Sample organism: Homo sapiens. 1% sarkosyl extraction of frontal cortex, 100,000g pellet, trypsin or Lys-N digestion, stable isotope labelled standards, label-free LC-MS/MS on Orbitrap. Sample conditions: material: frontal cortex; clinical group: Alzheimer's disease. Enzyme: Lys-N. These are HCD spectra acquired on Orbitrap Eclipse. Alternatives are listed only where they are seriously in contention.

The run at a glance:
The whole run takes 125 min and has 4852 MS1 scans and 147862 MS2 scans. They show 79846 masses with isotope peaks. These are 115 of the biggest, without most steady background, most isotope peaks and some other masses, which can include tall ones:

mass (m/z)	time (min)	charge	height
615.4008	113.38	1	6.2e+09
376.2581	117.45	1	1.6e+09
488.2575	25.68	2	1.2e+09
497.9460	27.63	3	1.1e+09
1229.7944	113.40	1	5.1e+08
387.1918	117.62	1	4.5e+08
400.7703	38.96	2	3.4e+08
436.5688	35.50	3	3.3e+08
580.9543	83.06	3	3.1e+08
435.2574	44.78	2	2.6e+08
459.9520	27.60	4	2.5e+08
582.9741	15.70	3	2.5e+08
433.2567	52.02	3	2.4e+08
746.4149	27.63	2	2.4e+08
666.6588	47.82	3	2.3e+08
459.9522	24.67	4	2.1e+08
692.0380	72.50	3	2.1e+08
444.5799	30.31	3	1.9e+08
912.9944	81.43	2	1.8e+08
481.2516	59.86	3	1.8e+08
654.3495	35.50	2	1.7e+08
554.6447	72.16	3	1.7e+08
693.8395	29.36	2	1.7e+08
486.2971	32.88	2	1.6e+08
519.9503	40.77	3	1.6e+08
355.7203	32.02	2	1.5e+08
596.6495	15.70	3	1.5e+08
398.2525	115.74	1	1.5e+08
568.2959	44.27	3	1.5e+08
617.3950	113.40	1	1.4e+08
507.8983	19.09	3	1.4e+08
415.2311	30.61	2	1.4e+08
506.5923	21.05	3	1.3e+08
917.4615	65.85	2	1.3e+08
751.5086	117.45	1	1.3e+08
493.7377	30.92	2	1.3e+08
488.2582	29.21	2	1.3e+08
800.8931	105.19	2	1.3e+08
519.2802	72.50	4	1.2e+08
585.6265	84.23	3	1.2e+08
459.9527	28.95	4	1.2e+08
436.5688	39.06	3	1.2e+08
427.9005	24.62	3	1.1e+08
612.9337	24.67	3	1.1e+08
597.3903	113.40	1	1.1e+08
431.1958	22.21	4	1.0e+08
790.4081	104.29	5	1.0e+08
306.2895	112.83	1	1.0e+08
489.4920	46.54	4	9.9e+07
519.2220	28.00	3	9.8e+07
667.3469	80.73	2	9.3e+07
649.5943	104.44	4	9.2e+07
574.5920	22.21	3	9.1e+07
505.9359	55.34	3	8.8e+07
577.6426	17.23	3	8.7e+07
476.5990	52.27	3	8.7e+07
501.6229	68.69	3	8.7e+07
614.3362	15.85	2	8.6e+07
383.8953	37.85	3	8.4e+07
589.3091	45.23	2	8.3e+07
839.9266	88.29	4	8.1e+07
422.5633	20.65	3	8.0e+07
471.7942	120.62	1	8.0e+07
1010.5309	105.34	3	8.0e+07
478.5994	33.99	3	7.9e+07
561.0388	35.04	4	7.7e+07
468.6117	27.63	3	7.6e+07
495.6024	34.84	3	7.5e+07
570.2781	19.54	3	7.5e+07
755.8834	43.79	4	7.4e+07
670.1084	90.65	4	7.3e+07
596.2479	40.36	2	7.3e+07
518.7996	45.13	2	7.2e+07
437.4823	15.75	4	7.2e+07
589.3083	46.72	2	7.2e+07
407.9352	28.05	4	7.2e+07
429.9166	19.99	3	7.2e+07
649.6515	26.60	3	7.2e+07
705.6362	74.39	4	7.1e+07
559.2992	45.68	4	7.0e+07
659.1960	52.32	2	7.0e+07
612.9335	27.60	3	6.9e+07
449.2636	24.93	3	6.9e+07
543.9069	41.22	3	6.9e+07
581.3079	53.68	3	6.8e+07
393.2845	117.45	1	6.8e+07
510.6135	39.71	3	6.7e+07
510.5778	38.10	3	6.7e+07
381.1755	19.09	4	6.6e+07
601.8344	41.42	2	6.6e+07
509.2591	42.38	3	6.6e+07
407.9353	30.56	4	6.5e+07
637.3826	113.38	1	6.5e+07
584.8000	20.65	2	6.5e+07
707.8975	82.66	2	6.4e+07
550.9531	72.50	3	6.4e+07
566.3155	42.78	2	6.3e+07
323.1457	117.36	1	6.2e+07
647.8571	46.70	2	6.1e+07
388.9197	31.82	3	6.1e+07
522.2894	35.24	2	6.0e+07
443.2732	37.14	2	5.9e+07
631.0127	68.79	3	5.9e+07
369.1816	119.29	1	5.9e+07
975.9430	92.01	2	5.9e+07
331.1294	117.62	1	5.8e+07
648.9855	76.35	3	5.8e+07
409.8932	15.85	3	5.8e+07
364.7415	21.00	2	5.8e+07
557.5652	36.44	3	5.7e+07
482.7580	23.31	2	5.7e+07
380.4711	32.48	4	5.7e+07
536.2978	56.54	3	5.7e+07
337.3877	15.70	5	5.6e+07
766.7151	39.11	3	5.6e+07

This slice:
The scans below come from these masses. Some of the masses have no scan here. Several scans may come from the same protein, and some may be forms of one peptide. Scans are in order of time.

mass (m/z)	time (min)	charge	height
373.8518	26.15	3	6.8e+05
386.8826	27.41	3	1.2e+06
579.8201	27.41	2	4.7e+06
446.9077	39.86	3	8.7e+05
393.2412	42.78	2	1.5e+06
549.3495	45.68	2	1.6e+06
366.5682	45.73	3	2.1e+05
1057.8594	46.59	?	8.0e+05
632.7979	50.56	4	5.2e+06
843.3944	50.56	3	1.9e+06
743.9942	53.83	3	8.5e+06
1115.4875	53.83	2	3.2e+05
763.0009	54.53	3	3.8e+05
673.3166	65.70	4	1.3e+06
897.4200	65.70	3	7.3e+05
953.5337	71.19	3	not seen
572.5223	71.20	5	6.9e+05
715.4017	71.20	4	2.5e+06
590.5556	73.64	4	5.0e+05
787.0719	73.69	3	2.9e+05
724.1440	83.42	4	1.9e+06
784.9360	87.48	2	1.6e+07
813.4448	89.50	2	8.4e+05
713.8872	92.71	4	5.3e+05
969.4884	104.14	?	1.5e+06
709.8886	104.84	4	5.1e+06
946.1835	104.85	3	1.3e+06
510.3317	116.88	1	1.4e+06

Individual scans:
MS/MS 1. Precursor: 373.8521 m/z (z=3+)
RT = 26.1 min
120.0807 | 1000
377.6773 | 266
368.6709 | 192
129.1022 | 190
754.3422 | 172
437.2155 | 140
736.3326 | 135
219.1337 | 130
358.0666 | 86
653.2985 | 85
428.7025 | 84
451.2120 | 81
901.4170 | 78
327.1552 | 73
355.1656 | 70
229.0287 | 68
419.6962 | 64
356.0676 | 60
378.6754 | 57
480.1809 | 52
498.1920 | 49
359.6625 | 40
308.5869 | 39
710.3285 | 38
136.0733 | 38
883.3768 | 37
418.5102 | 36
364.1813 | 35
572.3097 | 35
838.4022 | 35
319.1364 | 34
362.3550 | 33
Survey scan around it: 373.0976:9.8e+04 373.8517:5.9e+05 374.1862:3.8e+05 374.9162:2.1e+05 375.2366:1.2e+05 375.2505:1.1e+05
Annotation:
mz,ion
219.1337,y2
653.2985,b6
327.1552,b6^2+
754.3422,b7
377.6773,b7^2+
901.4170,b8
451.2120,b8^2+
120.0807,b2-18^2+
736.3326,b7-18
368.6709,b7-18^2+
Peptide candidates:
#1 KQHGSN(+0.98)TFTV | 0.55
#2 KQ(+0.98)HGSNTFTV | 0.20
#3 another sequence or form | 0.25
Positional isomers that this scan does not fully resolve.
Protein: Myc box-dependent-interacting protein 1 (BIN1, O00499), if the peptide is right

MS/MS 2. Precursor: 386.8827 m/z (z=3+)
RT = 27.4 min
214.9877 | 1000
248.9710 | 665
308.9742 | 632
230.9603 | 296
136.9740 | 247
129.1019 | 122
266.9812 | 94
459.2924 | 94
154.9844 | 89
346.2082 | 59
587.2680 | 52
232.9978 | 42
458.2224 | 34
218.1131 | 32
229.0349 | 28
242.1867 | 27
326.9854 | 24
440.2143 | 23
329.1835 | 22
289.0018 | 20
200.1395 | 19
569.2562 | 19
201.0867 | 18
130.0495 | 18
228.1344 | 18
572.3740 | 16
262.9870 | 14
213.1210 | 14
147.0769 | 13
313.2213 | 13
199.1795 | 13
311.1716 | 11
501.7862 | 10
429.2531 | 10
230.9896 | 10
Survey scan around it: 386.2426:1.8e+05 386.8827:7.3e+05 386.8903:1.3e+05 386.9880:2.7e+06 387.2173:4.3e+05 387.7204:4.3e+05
Annotation:
mz,ion
147.0769,y1
218.1131,y2
346.2082,y3
459.2924,y4
572.3740,y5
200.1395,b2
329.1835,b3
458.2224,b4
587.2680,b5
130.0495,y1-17
201.0867,y2-17
311.1716,b3-18
440.2143,b4-18
569.2562,b5-18
Peptide candidates:
#1 KAEEELIKAQ | 0.90
Protein: a variant or close relative of Myc box-dependent-interacting protein 1 (BIN1, O00499)

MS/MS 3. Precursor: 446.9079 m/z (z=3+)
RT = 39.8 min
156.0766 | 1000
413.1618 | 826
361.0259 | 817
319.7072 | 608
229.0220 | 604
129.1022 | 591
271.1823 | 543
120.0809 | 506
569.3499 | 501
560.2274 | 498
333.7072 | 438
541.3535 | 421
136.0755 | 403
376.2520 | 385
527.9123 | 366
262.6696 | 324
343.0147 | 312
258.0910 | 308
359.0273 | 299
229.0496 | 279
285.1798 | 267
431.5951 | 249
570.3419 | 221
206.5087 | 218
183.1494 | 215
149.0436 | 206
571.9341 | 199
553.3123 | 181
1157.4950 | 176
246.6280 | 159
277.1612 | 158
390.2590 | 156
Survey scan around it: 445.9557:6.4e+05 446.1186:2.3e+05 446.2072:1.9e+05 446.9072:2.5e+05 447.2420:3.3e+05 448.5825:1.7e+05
Annotation:
mz,ion
156.0766,y1
413.1618,y3
560.2274,y4
569.3499,b5
285.1798,b5^2+
333.7072,b6^2+
541.3535,a5
120.0809,Imm-F
Peptide candidates:
#1 KGRNIPIFPC(+57.02)H | 0.99
Protein: Isoform 4 of Regulator of G-protein signaling 7 (RGS7, P49802-4)

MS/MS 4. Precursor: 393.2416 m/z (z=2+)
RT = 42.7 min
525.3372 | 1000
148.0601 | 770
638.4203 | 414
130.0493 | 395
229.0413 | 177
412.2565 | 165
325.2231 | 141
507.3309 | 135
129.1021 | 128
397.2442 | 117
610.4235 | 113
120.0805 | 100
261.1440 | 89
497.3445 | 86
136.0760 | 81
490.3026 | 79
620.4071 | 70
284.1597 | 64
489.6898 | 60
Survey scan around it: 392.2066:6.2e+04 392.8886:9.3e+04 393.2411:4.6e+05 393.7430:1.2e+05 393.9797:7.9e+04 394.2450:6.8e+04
Annotation:
mz,ion
148.0601,y1
261.1440,y2
325.2231,b3
412.2565,b4
525.3372,b5
638.4203,b6
130.0493,y1-18
507.3309,b5-18
620.4071,b6-18
497.3445,a5
610.4235,a6
284.1597,int(PVS)
397.2442,int(PVSL)
Peptide candidates:
#1 KPVSLLE | 0.80
#2 another sequence or form | 0.20
Protein: Myc box-dependent-interacting protein 1 (BIN1, O00499) (or a close relative), if the peptide is right

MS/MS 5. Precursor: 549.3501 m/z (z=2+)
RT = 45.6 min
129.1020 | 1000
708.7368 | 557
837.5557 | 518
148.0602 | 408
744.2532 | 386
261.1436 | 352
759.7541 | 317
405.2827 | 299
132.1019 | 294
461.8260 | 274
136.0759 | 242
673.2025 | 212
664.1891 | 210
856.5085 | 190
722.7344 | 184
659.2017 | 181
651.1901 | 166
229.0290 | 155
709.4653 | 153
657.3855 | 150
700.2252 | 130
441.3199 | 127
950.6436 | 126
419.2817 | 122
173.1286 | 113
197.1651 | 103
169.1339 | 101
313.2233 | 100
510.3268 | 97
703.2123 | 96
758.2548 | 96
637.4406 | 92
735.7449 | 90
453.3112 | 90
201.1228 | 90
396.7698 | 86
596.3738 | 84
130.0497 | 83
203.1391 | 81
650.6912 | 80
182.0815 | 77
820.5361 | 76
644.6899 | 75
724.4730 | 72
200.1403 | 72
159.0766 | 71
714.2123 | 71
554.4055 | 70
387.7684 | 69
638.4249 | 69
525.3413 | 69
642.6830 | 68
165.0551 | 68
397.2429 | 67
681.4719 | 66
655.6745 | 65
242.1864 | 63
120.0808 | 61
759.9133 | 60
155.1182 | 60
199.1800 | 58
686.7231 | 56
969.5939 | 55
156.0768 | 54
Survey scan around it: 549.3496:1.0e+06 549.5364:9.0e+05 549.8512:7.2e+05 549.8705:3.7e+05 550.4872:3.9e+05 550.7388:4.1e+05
Annotation:
mz,ion
148.0602,y1
261.1436,y2
657.3855,y6
856.5085,y8
969.5939,y9
242.1864,b2
313.2233,b3
441.3199,b4
637.4406,b6
724.4730,b7
837.5557,b8
419.2817,b8^2+
950.6436,b9
130.0497,y1-18
820.5361,b8-17
397.2429,int(PVSL)
510.3268,int(PVSLL)
Peptide candidates:
#1 KIAKPVSLLE | 0.99
Protein: Myc box-dependent-interacting protein 1 (BIN1, O00499)

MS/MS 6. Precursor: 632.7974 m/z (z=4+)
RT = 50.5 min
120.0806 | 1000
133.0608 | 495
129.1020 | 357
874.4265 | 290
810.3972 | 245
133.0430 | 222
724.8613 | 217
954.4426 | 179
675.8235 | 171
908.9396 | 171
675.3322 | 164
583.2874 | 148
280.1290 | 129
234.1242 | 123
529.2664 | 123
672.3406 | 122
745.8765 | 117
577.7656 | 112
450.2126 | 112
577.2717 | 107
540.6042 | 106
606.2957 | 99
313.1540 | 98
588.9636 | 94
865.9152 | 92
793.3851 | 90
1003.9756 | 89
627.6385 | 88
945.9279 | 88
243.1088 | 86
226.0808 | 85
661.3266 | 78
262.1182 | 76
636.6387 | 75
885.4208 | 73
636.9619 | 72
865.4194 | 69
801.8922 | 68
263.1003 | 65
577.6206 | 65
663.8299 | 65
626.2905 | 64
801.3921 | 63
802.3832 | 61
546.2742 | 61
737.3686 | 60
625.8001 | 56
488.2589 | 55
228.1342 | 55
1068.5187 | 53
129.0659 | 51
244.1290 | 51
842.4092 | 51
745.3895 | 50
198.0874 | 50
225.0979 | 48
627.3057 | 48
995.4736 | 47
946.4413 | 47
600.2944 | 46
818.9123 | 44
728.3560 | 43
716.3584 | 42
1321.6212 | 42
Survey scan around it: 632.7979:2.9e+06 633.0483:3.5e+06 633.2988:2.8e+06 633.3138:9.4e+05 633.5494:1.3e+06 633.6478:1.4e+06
Annotation:
mz,ion
133.0608,y1
280.1290,y2
672.3406,b12^2+
745.8765,b13^2+
810.3972,b14^2+
540.6042,b14^3+
874.4265,b15^2+
583.2874,b15^3+
954.4426,b16^2+
1003.9756,b17^2+
262.1182,y2-18
263.1003,y2-17
663.8299,b12-17^2+
737.3686,b13-17^2+
801.3921,b14-18^2+
801.8922,b14-17^2+
865.4194,b15-18^2+
865.9152,b15-17^2+
945.9279,b16-17^2+
228.1342,int(VQ)
243.1088,int(QN)
244.1290,int(KD)
120.0806,Imm-F
133.0430,Imm-C(cam)
Peptide candidates:
#1 KLGKADETKDEQFEQC(+57.02)VQNFN | 0.90
Protein: Myc box-dependent-interacting protein 1 (BIN1, O00499)

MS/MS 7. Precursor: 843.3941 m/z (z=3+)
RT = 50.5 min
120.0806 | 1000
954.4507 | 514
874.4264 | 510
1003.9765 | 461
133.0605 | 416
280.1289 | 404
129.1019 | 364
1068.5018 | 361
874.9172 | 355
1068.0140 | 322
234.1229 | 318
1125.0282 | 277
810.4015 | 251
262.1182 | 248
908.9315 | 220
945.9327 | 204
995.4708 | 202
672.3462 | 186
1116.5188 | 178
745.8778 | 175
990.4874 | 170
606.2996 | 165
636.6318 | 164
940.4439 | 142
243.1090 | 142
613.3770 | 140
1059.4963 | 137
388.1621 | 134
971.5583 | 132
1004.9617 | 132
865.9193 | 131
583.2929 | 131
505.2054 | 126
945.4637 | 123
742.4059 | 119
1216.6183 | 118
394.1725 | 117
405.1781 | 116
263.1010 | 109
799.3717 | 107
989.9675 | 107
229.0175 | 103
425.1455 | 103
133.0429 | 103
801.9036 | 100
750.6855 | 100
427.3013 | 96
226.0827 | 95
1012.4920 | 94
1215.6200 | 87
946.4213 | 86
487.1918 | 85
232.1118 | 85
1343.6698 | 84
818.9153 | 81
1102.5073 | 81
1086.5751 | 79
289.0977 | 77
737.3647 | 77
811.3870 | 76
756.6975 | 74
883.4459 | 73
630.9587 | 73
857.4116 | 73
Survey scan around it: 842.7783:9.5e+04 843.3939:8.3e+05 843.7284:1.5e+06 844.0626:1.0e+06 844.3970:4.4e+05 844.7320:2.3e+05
Same neutral mass as scan 6, in a different charge state and at about the same time. The peaks in common include scan 6's b12^2+, b13^2+, b14^2+, b15^2+, b16^2+, b17^2+, y1 and y2.
Annotation:
mz,ion
133.0605,y1
280.1289,y2
394.1725,y3
427.3013,b4
613.3770,b6
742.4059,b7
971.5583,b9
1086.5751,b10
1215.6200,b11
1343.6698,b12
672.3462,b12^2+
745.8778,b13^2+
810.4015,b14^2+
874.4264,b15^2+
954.4507,b16^2+
1003.9765,b17^2+
1068.0140,b18^2+
1125.0282,b19^2+
262.1182,y2-18
263.1010,y2-17
505.2054,y4-17
737.3647,b13-17^2+
865.9193,b15-17^2+
945.9327,b16-17^2+
995.4708,b17-17^2+
1059.4963,b18-17^2+
1116.5188,b19-17^2+
243.1090,int(QN)
289.0977,int(QC(+57.02))
388.1621,int(QC(+57.02)V)
405.1781,int(EQF)
120.0806,Imm-F
133.0429,Imm-C(cam)
1216.6183,b11 isotope
Peptide candidates:
#1 KLGKADETKDEQFEQC(+57.02)VQNFN | 0.99
Protein: Myc box-dependent-interacting protein 1 (BIN1, O00499)

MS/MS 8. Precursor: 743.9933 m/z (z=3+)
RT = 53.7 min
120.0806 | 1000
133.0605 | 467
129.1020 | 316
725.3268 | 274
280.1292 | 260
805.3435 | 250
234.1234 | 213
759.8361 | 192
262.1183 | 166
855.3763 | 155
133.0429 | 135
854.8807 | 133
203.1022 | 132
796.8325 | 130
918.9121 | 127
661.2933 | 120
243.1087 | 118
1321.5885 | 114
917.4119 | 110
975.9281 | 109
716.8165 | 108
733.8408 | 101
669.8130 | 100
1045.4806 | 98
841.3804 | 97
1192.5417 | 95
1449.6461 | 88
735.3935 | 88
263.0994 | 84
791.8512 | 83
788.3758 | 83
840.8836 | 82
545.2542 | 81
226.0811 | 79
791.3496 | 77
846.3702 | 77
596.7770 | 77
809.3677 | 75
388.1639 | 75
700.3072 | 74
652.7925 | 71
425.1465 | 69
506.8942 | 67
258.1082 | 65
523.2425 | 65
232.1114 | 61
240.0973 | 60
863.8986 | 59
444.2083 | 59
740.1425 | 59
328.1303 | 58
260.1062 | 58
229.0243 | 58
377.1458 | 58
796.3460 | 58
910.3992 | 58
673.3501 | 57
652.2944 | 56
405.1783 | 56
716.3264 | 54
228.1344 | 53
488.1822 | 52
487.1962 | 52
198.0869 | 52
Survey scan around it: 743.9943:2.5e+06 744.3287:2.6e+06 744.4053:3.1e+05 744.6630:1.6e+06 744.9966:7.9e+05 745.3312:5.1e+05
Relative to scan 7, the neutral mass is about 298.20 Da lighter. Recurring here: scan 7's y1 and y2. Moved by the same mass: that scan's b7 to 444.2083 (b4 here), b9 to 673.3501 (b6 here), b10 to 788.3758 (b7 here), b11 to 917.4119 (b8 here), b12 to 1045.4806 (b9 here).
Annotation:
mz,ion
133.0605,y1
280.1292,y2
444.2083,b4
545.2542,b5
673.3501,b6
788.3758,b7
917.4119,b8
1045.4806,b9
523.2425,b9^2+
1192.5417,b10
596.7770,b10^2+
1321.5885,b11
661.2933,b11^2+
1449.6461,b12
725.3268,b12^2+
805.3435,b13^2+
854.8807,b14^2+
918.9121,b15^2+
975.9281,b16^2+
262.1183,y2-18
263.0994,y2-17
377.1458,y3-17
652.2944,b11-18^2+
716.3264,b12-18^2+
716.8165,b12-17^2+
796.8325,b13-17^2+
846.3702,b14-17^2+
910.3992,b15-17^2+
228.1344,int(VQ)
232.1114,int(C(+57.02)V-28)
240.0973,int(EQ-18)
243.1087,int(QN)
258.1082,int(EQ)
260.1062,int(C(+57.02)V)
388.1639,int(QC(+57.02)V)
405.1783,int(EQF)
120.0806,Imm-F
133.0429,Imm-C(cam)
652.7925,b11-18^2+ isotope
855.3763,b14^2+ isotope
Peptide candidates:
#1 KADETKDEQFEQC(+57.02)VQNFN | 0.99
Protein: Myc box-dependent-interacting protein 1 (BIN1, O00499)

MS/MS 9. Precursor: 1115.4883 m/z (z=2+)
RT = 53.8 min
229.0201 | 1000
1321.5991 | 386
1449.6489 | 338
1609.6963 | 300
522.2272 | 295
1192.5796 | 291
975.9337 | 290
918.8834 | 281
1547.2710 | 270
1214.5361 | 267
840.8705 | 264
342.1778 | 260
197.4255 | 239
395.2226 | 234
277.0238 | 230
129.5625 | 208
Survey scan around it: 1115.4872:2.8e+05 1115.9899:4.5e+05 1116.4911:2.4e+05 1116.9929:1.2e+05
The same neutral mass as scan 8, in a different charge state and at about the same time. Recurring here: scan 8's b11, b12 and b16^2+.
Annotation:
mz,ion
522.2272,y4
1321.5991,b11
1449.6489,b12
1609.6963,b13
975.9337,b16^2+
342.1778,int(VQN)
Peptide candidates:
#1 KADETKDEQFEQC(+57.02)VQNFN | 0.90
Protein: Myc box-dependent-interacting protein 1 (BIN1, O00499)

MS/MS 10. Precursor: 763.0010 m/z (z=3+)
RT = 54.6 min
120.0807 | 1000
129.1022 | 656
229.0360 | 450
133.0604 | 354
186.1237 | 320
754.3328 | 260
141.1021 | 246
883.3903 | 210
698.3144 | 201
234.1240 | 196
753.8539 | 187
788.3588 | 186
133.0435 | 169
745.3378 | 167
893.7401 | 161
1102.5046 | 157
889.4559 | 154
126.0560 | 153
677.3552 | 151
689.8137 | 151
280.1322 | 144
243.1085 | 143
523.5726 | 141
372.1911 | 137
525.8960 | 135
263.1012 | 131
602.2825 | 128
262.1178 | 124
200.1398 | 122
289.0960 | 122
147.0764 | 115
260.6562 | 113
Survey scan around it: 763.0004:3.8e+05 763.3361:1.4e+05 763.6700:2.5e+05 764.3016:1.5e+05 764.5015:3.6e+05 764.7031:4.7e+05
Relative to scan 8, this peptide measures about 57.02 Da heavier. The peaks in common include that scan's y1 and y2. Shifted by that mass, divided by the ion's charge: scan 8's b5 to 602.2825 (b6 here), b9 to 1102.5046 (b10 here), b11^2+ to 689.8137 (b12^2+ here), b12^2+ to 753.8539 (b13^2+ here), b14^2+ to 883.3903 (b15^2+ here).
Annotation:
mz,ion
133.0604,y1
280.1322,y2
186.1237,b2
372.1911,b4
602.2825,b6
1102.5046,b10
689.8137,b12^2+
753.8539,b13^2+
883.3903,b15^2+
262.1178,y2-18
263.1012,y2-17
120.0807,b3-18^2+
745.3378,b13-17^2+
200.1398,int(KA)
243.1085,int(QN)
289.0960,int(QC(+57.02))
133.0435,Imm-C(cam)
Peptide candidates:
#1 GKADETKDEQFEQC(+57.02)VQNFN | 0.65
#2 (+57.02)-KADETKDEQFEQC(+57.02)VQNFN | 0.10
#3 KAD(+57.02)ETKDEQFEQC(+57.02)VQNFN | 0.05
#4 another sequence or form | 0.20

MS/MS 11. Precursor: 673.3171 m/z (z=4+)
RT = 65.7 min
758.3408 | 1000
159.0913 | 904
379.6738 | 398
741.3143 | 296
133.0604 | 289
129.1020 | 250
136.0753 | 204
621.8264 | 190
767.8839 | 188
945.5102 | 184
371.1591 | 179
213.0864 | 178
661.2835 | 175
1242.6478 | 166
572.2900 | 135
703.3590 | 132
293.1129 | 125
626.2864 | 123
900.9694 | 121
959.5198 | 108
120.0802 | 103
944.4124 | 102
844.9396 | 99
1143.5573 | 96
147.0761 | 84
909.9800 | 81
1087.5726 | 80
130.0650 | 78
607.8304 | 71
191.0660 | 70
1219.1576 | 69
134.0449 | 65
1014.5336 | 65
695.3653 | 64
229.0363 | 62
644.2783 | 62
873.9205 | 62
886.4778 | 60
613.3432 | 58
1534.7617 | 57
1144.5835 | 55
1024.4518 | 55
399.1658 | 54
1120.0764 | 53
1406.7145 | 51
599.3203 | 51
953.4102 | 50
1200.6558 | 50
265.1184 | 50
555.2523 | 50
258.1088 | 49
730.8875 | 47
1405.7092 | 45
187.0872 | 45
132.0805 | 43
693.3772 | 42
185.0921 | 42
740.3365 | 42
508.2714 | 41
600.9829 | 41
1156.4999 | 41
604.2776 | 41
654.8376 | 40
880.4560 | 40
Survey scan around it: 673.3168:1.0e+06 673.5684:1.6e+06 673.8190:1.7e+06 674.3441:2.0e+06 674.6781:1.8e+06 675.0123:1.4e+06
Annotation:
mz,ion
133.0604,y1
661.2835,y6
758.3408,y7
379.6738,y7^2+
944.4124,y8
1156.4999,y10
129.1020,b2^2+
886.4778,b7
1014.5336,b8
572.2900,b9^2+
1242.6478,b10
621.8264,b10^2+
1405.7092,b11
703.3590,b11^2+
1534.7617,b12
767.8839,b12^2+
873.9205,b14^2+
740.3365,y7-18
741.3143,y7-17
371.1591,y7-17^2+
185.0921,int(PD-28)
213.0864,int(PD)
258.1088,int(QE)
265.1184,int(YE-28)
293.1129,int(YE)
399.1658,int(PDW)
555.2523,int(PGRDE)
626.2864,int(PGRDEA)
136.0753,Imm-Y
159.0913,Imm-W
1406.7145,b11 isotope
Peptide candidates:
#1 KKLNEC(+57.02)LQEVYEPDWPGRDEAN | 0.99
Protein: Myc box-dependent-interacting protein 1 (BIN1, O00499)

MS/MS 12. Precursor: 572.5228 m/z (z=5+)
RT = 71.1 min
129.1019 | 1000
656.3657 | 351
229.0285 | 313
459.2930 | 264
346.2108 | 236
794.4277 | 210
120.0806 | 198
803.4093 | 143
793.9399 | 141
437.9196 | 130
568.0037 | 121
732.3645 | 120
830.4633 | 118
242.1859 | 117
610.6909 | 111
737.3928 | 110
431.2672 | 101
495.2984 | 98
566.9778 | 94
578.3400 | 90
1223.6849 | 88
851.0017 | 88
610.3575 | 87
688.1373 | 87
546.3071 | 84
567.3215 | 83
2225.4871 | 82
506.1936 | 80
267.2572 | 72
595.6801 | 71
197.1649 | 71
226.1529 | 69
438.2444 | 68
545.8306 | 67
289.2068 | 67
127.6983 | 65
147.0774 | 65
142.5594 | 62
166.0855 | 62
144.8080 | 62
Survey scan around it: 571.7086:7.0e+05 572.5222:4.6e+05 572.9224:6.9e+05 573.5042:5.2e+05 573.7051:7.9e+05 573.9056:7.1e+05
Annotation:
mz,ion
147.0774,y1
346.2108,y3
459.2930,y4
830.4633,y7
242.1859,b2
578.3400,b5
431.2672,b8^2+
495.2984,b9^2+
545.8306,b10^2+
851.0017,b15^2+
610.3575,b16^3+
610.6909,b16^3+ isotope
Peptide candidates:
#1 KLQAHLVAQTNLLRNQAEEELIKAQ | 0.90
Protein: Myc box-dependent-interacting protein 1 (BIN1, O00499)

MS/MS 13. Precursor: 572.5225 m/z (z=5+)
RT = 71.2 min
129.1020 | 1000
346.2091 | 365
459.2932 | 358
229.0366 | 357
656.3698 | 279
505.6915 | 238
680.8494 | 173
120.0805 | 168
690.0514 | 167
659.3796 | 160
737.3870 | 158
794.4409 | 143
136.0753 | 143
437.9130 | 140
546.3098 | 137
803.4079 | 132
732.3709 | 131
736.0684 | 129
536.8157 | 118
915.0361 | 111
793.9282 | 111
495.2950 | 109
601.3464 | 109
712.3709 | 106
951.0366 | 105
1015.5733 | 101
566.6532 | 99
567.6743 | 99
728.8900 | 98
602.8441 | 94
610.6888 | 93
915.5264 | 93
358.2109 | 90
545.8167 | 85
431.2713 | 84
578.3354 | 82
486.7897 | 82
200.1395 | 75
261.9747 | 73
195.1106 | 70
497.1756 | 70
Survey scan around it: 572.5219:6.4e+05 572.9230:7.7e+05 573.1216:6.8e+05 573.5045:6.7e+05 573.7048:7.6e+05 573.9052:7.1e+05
The same precursor as scan 12 and at about the same time. The peaks in common include that scan's b5, b8^2+, b9^2+, b10^2+, y3 and y4.
Annotation:
mz,ion
346.2091,y3
459.2932,y4
578.3354,b5
431.2713,b8^2+
495.2950,b9^2+
545.8167,b10^2+
602.8441,b11^2+
659.3796,b12^2+
567.6743,b15^3+
915.0361,b16^2+
486.7897,b9-17^2+
536.8157,b10-18^2+
Peptide candidates:
#1 KLQAHLVAQTNLLRNQAEEELIKAQ | 0.90
Protein: Myc box-dependent-interacting protein 1 (BIN1, O00499)

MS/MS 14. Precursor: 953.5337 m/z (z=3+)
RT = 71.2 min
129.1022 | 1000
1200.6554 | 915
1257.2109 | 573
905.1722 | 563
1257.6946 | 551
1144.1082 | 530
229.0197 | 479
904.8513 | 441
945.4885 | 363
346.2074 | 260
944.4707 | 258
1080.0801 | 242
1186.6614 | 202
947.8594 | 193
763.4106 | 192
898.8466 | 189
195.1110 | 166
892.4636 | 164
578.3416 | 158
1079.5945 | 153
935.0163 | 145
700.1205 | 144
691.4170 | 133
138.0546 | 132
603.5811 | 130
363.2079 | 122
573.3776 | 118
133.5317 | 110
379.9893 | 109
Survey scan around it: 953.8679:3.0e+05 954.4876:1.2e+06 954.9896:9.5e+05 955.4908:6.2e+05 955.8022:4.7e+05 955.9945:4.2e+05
Annotation:
mz,ion
346.2074,y3
578.3416,b5
691.4170,b6
1079.5945,b19^2+
1144.1082,b20^2+
1200.6554,b21^2+
1257.2109,b22^2+
1186.6614,b11-18
947.8594,precursor-17^3+
Peptide candidates:
#1 KLQAHLVAQTNLLRNQAEEELIKAQ | 0.90
Protein: Myc box-dependent-interacting protein 1 (BIN1, O00499)

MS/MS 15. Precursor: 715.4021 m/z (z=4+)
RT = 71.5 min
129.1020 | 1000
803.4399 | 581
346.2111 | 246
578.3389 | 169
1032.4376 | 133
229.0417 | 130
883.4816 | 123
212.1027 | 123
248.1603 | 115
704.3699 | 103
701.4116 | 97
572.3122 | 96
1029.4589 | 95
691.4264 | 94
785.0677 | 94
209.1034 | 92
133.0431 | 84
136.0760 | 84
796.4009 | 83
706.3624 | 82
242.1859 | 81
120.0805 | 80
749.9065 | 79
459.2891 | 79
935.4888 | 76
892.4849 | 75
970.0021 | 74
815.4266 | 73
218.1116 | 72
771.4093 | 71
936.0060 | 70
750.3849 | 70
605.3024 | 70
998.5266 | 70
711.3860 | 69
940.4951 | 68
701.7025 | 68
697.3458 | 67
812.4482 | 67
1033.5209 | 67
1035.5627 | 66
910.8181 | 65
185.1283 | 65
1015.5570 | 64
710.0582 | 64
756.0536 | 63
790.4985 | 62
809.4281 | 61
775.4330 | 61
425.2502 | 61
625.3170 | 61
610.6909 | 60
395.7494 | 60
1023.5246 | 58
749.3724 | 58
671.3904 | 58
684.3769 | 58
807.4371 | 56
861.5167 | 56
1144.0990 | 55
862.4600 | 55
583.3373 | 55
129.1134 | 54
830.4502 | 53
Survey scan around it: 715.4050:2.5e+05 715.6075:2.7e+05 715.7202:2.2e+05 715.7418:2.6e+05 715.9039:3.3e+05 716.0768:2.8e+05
The same neutral mass as scan 14, at another charge and at about the same time. The peaks in common include scan 14's b5, b6, b20^2+ and y3.
Annotation:
mz,ion
218.1116,y2
346.2111,y3
459.2891,y4
701.4116,y6
830.4502,y7
771.4093,y13^2+
935.4888,y16^2+
910.8181,y24^3+
242.1859,b2
578.3389,b5
691.4264,b6
790.4985,b7
395.7494,b7^2+
861.5167,b8
1144.0990,b20^2+
684.3769,y6-17
812.4482,y7-18
706.3624,y12-17^2+
129.1134,Imm-R
Peptide candidates:
#1 KLQAHLVAQTNLLRNQAEEELIKAQ | 0.99
Protein: Myc box-dependent-interacting protein 1 (BIN1, O00499)

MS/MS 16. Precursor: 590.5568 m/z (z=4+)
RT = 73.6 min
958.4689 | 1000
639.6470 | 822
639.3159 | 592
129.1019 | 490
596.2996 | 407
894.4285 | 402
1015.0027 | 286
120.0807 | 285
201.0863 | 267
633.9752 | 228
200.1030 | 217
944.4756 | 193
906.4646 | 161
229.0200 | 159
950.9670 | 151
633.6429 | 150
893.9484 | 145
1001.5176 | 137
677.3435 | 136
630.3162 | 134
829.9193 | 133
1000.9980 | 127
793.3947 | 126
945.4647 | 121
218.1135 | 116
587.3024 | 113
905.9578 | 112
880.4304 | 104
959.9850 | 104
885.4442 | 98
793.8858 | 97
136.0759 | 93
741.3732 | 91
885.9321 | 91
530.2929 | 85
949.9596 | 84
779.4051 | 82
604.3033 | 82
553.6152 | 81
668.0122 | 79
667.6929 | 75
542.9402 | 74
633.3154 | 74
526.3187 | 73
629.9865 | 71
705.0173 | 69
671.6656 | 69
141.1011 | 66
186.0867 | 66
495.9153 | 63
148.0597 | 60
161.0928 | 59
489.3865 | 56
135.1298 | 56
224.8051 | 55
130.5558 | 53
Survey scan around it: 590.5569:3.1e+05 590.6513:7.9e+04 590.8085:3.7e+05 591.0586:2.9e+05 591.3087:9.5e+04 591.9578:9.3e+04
Annotation:
mz,ion
218.1135,y2
829.9193,b14^2+
553.6152,b14^3+
893.9484,b15^2+
596.2996,b15^3+
958.4689,b16^2+
639.3159,b16^3+
1015.0027,b17^2+
200.1030,y2-18
201.0863,y2-17
949.9596,b16-17^2+
120.0807,Imm-F
136.0759,Imm-Y
639.6470,b16^3+ isotope
Peptide candidates:
#1 KSDSYPRFIRSSAYQELLQA | 0.90
Protein: Isoform 4 of Regulator of G-protein signaling 7 (RGS7, P49802-4) (or a close relative)

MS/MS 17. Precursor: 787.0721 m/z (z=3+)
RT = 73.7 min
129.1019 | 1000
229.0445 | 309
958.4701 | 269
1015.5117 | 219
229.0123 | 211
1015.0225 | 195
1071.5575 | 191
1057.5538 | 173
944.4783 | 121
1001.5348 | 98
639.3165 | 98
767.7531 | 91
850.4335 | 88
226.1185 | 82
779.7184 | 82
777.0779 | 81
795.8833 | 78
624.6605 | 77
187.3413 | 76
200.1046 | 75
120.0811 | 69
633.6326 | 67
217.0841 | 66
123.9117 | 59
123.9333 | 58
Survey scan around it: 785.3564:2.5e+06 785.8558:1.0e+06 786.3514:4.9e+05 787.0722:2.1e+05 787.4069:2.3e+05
Annotation:
mz,ion
958.4701,b16^2+
1015.0225,b17^2+
1071.5575,b18^2+
200.1046,y2-18
120.0811,Imm-F
Peptide candidates:
#1 KSDSYPRFIRSSAYQELLQA | 0.60
#2 another sequence or form | 0.40
Protein: Isoform 4 of Regulator of G-protein signaling 7 (RGS7, P49802-4) (or a close relative), if the peptide is right

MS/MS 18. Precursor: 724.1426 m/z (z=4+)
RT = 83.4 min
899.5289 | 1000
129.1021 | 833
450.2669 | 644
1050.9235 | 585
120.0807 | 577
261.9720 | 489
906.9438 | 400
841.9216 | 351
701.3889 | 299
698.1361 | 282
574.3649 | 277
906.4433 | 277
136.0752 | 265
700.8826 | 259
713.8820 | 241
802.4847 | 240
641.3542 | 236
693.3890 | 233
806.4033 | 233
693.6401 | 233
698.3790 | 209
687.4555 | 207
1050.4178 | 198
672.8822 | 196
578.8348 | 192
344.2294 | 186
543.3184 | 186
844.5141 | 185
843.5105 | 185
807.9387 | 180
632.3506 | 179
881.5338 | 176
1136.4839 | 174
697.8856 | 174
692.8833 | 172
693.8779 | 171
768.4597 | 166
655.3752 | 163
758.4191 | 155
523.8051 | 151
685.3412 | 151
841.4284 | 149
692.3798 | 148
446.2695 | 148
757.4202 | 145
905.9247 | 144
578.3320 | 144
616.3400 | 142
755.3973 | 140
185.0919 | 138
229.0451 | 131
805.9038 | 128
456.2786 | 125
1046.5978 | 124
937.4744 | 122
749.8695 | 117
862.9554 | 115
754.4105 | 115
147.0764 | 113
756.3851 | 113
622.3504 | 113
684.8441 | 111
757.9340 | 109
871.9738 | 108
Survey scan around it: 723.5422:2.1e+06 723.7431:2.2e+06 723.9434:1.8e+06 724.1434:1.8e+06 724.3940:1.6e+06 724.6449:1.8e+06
Annotation: no ion series assigned
Peptide candidates: unassigned

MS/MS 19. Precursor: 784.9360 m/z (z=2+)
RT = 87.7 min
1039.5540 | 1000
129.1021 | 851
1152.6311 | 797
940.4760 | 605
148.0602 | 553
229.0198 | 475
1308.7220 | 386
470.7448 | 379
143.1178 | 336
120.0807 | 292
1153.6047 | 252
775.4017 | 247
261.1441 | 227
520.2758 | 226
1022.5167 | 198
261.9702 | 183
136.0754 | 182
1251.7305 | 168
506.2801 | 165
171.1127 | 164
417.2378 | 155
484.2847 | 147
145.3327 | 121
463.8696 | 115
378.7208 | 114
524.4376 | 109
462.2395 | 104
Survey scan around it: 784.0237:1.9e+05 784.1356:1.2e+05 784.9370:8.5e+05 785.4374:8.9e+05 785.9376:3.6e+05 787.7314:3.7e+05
Annotation:
mz,ion
148.0602,y1
261.1441,y2
417.2378,y4
484.2847,b4
940.4760,b8
470.7448,b8^2+
1039.5540,b9
520.2758,b9^2+
1152.6311,b10
1308.7220,b12
462.2395,b8-17^2+
1022.5167,b9-17
143.1178,int(GL-28)
171.1127,int(GL)
Peptide candidates:
#1 KLNQNLNDVLVGLE | 0.99
Protein: Myc box-dependent-interacting protein 1 (BIN1, O00499)

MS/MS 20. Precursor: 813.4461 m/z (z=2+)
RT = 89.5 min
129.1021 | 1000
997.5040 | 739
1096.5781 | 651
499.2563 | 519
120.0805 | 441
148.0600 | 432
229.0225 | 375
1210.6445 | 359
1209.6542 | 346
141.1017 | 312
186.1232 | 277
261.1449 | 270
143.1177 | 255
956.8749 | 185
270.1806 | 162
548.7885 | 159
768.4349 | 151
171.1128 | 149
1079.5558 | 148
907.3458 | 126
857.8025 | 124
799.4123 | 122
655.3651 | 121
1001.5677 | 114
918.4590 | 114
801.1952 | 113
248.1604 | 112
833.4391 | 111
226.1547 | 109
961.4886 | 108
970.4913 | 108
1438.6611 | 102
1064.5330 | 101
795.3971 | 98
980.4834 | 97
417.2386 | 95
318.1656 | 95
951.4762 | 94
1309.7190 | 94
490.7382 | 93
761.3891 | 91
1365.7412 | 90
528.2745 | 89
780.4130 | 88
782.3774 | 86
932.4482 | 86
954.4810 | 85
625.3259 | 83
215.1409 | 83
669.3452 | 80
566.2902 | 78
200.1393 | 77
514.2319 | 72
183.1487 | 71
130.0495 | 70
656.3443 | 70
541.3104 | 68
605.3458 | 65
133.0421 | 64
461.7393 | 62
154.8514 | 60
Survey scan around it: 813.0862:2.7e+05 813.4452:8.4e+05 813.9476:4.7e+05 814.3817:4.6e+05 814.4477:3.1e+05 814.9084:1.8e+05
Annotation:
mz,ion
148.0600,y1
261.1449,y2
318.1656,y3
417.2386,y4
186.1232,b1
541.3104,b4
768.4349,b6
997.5040,b8
499.2563,b8^2+
1096.5781,b9
548.7885,b9^2+
1209.6542,b10
1365.7412,b12
130.0495,y1-18
980.4834,b8-17
490.7382,b8-17^2+
1079.5558,b9-17
143.1177,int(GL-28)
171.1128,int(GL)
270.1806,int(LVG)
Peptide candidates:
#1 (+57.02)-KLNQNLNDVLVGLE | 0.50
#2 K(+57.02)LNQNLNDVLVGLE | 0.25
#3 another sequence or form | 0.25
Positional isomers that this scan does not fully resolve.
Protein: Myc box-dependent-interacting protein 1 (BIN1, O00499), if the peptide is right

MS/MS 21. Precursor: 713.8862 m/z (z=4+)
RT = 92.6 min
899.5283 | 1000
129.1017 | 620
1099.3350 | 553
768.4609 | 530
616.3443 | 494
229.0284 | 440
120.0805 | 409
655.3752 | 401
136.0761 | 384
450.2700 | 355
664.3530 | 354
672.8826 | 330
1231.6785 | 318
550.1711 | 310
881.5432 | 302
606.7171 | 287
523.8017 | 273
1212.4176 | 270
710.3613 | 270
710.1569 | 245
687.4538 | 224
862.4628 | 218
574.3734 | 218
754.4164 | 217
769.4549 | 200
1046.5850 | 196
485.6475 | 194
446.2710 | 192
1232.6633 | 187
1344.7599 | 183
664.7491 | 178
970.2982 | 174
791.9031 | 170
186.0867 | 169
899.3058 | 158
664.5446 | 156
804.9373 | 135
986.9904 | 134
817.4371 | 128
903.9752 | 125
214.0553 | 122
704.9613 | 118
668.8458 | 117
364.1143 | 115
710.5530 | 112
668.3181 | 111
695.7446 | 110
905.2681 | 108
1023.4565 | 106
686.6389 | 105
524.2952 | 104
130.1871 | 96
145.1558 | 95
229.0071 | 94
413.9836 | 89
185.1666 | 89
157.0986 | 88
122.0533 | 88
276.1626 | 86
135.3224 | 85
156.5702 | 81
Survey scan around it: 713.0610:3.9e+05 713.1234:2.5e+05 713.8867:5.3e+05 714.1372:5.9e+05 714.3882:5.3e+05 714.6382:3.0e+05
Annotation:
mz,ion
446.2710,y4
574.3734,y5
687.4538,y6
899.5283,y8
450.2700,y8^2+
1046.5850,y9
523.8017,y9^2+
1231.6785,y11
616.3443,y11^2+
1344.7599,y12
672.8826,y12^2+
754.4164,y13^2+
804.9373,y14^2+
862.4628,y15^2+
655.3752,b6
768.4609,b7
881.5432,b8
903.9752,b16^2+
664.3530,b12-18^2+
186.0867,int(GQ)
364.1143,int(TM(+15.99)D)
120.0805,Imm-F
136.0761,Imm-Y
Peptide candidates:
#1 KLVDQALLTM(+15.99)DTYLGQFPDIKSRIA | 0.99
Protein: Myc box-dependent-interacting protein 1 (BIN1, O00499)

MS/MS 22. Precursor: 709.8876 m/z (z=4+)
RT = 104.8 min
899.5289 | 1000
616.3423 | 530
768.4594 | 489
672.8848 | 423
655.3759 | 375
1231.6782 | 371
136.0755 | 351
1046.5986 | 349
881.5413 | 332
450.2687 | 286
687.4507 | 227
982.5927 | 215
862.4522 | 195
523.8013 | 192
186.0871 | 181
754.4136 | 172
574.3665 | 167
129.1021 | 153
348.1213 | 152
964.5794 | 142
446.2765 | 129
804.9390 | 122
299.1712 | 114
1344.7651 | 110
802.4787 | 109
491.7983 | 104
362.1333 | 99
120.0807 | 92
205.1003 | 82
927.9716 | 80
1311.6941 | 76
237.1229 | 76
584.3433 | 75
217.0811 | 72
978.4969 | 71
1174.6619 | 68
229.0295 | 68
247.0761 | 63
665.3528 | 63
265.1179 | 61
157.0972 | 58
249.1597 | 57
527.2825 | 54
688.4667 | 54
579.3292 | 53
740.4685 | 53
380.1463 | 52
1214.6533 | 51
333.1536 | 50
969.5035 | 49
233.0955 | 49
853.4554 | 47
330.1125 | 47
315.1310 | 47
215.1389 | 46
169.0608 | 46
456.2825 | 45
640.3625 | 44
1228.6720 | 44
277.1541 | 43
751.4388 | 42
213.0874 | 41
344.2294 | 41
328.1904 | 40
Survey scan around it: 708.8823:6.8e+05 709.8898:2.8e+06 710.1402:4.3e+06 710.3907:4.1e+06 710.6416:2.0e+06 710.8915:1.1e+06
Relative to scan 21, the neutral mass is about 15.99 Da lighter. Shared peaks include that scan's y9^2+, y11, y11^2+, y12, y12^2+, y13^2+, y14^2+ and y15^2+.
Annotation:
mz,ion
446.2765,y4
574.3665,y5
687.4507,y6
344.2294,y6^2+
802.4787,y7
899.5289,y8
450.2687,y8^2+
1046.5986,y9
523.8013,y9^2+
1174.6619,y10
1231.6782,y11
616.3423,y11^2+
1344.7651,y12
672.8848,y12^2+
754.4136,y13^2+
804.9390,y14^2+
862.4522,y15^2+
927.9716,y16^2+
978.4969,y17^2+
456.2825,b4
584.3433,b5
655.3759,b6
328.1904,b6^2+
768.4594,b7
881.5413,b8
982.5927,b9
491.7983,b9^2+
1228.6720,b11
665.3528,b12^2+
969.5035,b17^2+
1214.6533,y11-17
853.4554,y15-18^2+
751.4388,b7-17
964.5794,b9-18
1311.6941,b12-18
740.4685,a7
186.0871,int(GQ)
205.1003,int(TM-28)
213.0874,int(PD)
215.1389,int(LT)
217.0811,int(DT)
233.0955,int(TM)
237.1229,int(TY-28)
247.0761,int(MD)
249.1597,int(YL-28)
265.1179,int(TY)
277.1541,int(YL)
299.1712,int(LGQ)
315.1310,int(DQA)
330.1125,int(TMD-18)
333.1536,int(GQF)
348.1213,int(TMD)
362.1333,int(DTY-18)
380.1463,int(DTY)
120.0807,Imm-F
136.0755,Imm-Y
Peptide candidates:
#1 KLVDQALLTMDTYLGQFPDIKSRIA | 0.99
Protein: Myc box-dependent-interacting protein 1 (BIN1, O00499)

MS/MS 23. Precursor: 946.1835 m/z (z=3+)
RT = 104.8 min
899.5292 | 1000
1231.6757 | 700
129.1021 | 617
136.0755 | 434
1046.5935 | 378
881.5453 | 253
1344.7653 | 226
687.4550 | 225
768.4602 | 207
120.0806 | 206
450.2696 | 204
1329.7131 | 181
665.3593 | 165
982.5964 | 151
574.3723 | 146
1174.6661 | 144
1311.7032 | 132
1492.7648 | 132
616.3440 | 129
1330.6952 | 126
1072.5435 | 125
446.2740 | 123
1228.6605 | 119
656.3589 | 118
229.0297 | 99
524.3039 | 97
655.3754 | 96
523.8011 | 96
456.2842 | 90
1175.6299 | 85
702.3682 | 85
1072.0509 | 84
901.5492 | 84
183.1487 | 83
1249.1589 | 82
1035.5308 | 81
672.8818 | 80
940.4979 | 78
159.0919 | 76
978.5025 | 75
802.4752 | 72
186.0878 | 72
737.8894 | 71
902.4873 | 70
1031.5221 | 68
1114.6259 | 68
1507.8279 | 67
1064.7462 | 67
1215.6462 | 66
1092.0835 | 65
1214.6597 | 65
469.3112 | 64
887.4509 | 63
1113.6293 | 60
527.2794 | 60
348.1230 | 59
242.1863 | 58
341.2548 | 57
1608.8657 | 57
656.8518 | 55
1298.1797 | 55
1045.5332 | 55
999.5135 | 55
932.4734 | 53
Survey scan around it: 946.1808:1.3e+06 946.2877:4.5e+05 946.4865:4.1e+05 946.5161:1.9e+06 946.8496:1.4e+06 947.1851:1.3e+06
The same neutral mass as scan 22, at another charge and at about the same time. Recurring here: that scan's y9, y9^2+, y10, y11, y11^2+, y12, y12^2+ and y17^2+.
Annotation:
mz,ion
446.2740,y4
574.3723,y5
687.4550,y6
802.4752,y7
899.5292,y8
450.2696,y8^2+
1046.5935,y9
523.8011,y9^2+
1174.6661,y10
1231.6757,y11
616.3440,y11^2+
1344.7653,y12
672.8818,y12^2+
1507.8279,y13
1608.8657,y14
978.5025,y17^2+
1298.1797,y23^2+
242.1863,b2
341.2548,b3
456.2842,b4
655.3754,b6
768.4602,b7
881.5453,b8
982.5964,b9
1113.6293,b10
1228.6605,b11
1329.7131,b12
665.3593,b12^2+
1492.7648,b13
1214.6597,y11-17
1311.7032,b12-18
656.3589,b12-18^2+
656.8518,b12-17^2+
737.8894,b13-18^2+
887.4509,b16-17^2+
940.4979,precursor-17^3+
186.0878,int(GQ)
348.1230,int(TMD)
120.0806,Imm-F
136.0755,Imm-Y
524.3039,y9^2+ isotope
1114.6259,b10 isotope
Peptide candidates:
#1 KLVDQALLTMDTYLGQFPDIKSRIA | 0.99
Protein: Myc box-dependent-interacting protein 1 (BIN1, O00499)

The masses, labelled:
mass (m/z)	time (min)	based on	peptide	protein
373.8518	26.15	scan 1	KQHGSN(+0.98)TFTV (uncertain)	BIN1, if the peptide is right
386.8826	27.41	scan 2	KAEEELIKAQ	a variant or close relative of BIN1
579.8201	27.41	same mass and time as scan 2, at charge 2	KAEEELIKAQ	a variant or close relative of BIN1
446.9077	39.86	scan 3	KGRNIPIFPC(+57.02)H	RGS7
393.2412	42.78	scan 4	KPVSLLE (uncertain)	BIN1 (or a close relative), if the peptide is right
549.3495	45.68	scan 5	KIAKPVSLLE	BIN1
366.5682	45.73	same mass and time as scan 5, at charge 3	KIAKPVSLLE	BIN1
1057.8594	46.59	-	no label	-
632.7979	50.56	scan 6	KLGKADETKDEQFEQC(+57.02)VQNFN	BIN1
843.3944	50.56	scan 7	KLGKADETKDEQFEQC(+57.02)VQNFN	BIN1
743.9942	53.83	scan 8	KADETKDEQFEQC(+57.02)VQNFN	BIN1
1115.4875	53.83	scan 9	KADETKDEQFEQC(+57.02)VQNFN	BIN1
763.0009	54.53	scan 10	GKADETKDEQFEQC(+57.02)VQNFN (uncertain)	-
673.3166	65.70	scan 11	KKLNEC(+57.02)LQEVYEPDWPGRDEAN	BIN1
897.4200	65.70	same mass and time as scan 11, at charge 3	KKLNEC(+57.02)LQEVYEPDWPGRDEAN	BIN1
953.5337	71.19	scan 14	KLQAHLVAQTNLLRNQAEEELIKAQ	BIN1
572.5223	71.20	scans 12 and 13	KLQAHLVAQTNLLRNQAEEELIKAQ	BIN1
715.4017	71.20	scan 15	KLQAHLVAQTNLLRNQAEEELIKAQ	BIN1
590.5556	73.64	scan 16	KSDSYPRFIRSSAYQELLQA	RGS7 (or a close relative)
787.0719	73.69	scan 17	KSDSYPRFIRSSAYQELLQA (uncertain)	RGS7 (or a close relative), if the peptide is right
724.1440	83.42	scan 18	no label	-
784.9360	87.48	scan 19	KLNQNLNDVLVGLE	BIN1
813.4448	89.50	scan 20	(+57.02)-KLNQNLNDVLVGLE (only a guess)	BIN1, if the peptide is right
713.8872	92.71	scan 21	KLVDQALLTM(+15.99)DTYLGQFPDIKSRIA	BIN1
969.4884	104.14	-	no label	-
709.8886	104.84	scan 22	KLVDQALLTMDTYLGQFPDIKSRIA	BIN1
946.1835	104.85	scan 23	KLVDQALLTMDTYLGQFPDIKSRIA	BIN1
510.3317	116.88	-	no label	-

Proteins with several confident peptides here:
- Scans 2, 5, 6, 7, 8, 9, 11, 12, 13, 14, 15, 19, 21, 22 and 23: 8 peptides of Myc box-dependent-interacting protein 1 (BIN1, O00499) or of its close relatives. Scans 1, 4 and 20 may belong here too.
- Scans 3 and 16: 2 peptides of Isoform 4 of Regulator of G-protein signaling 7 (RGS7, P49802-4). These scans cover residues 378-397 and 400-410 of its 424 residues. 1 of the peptides could also come from a close relative. Scan 17 may belong here too.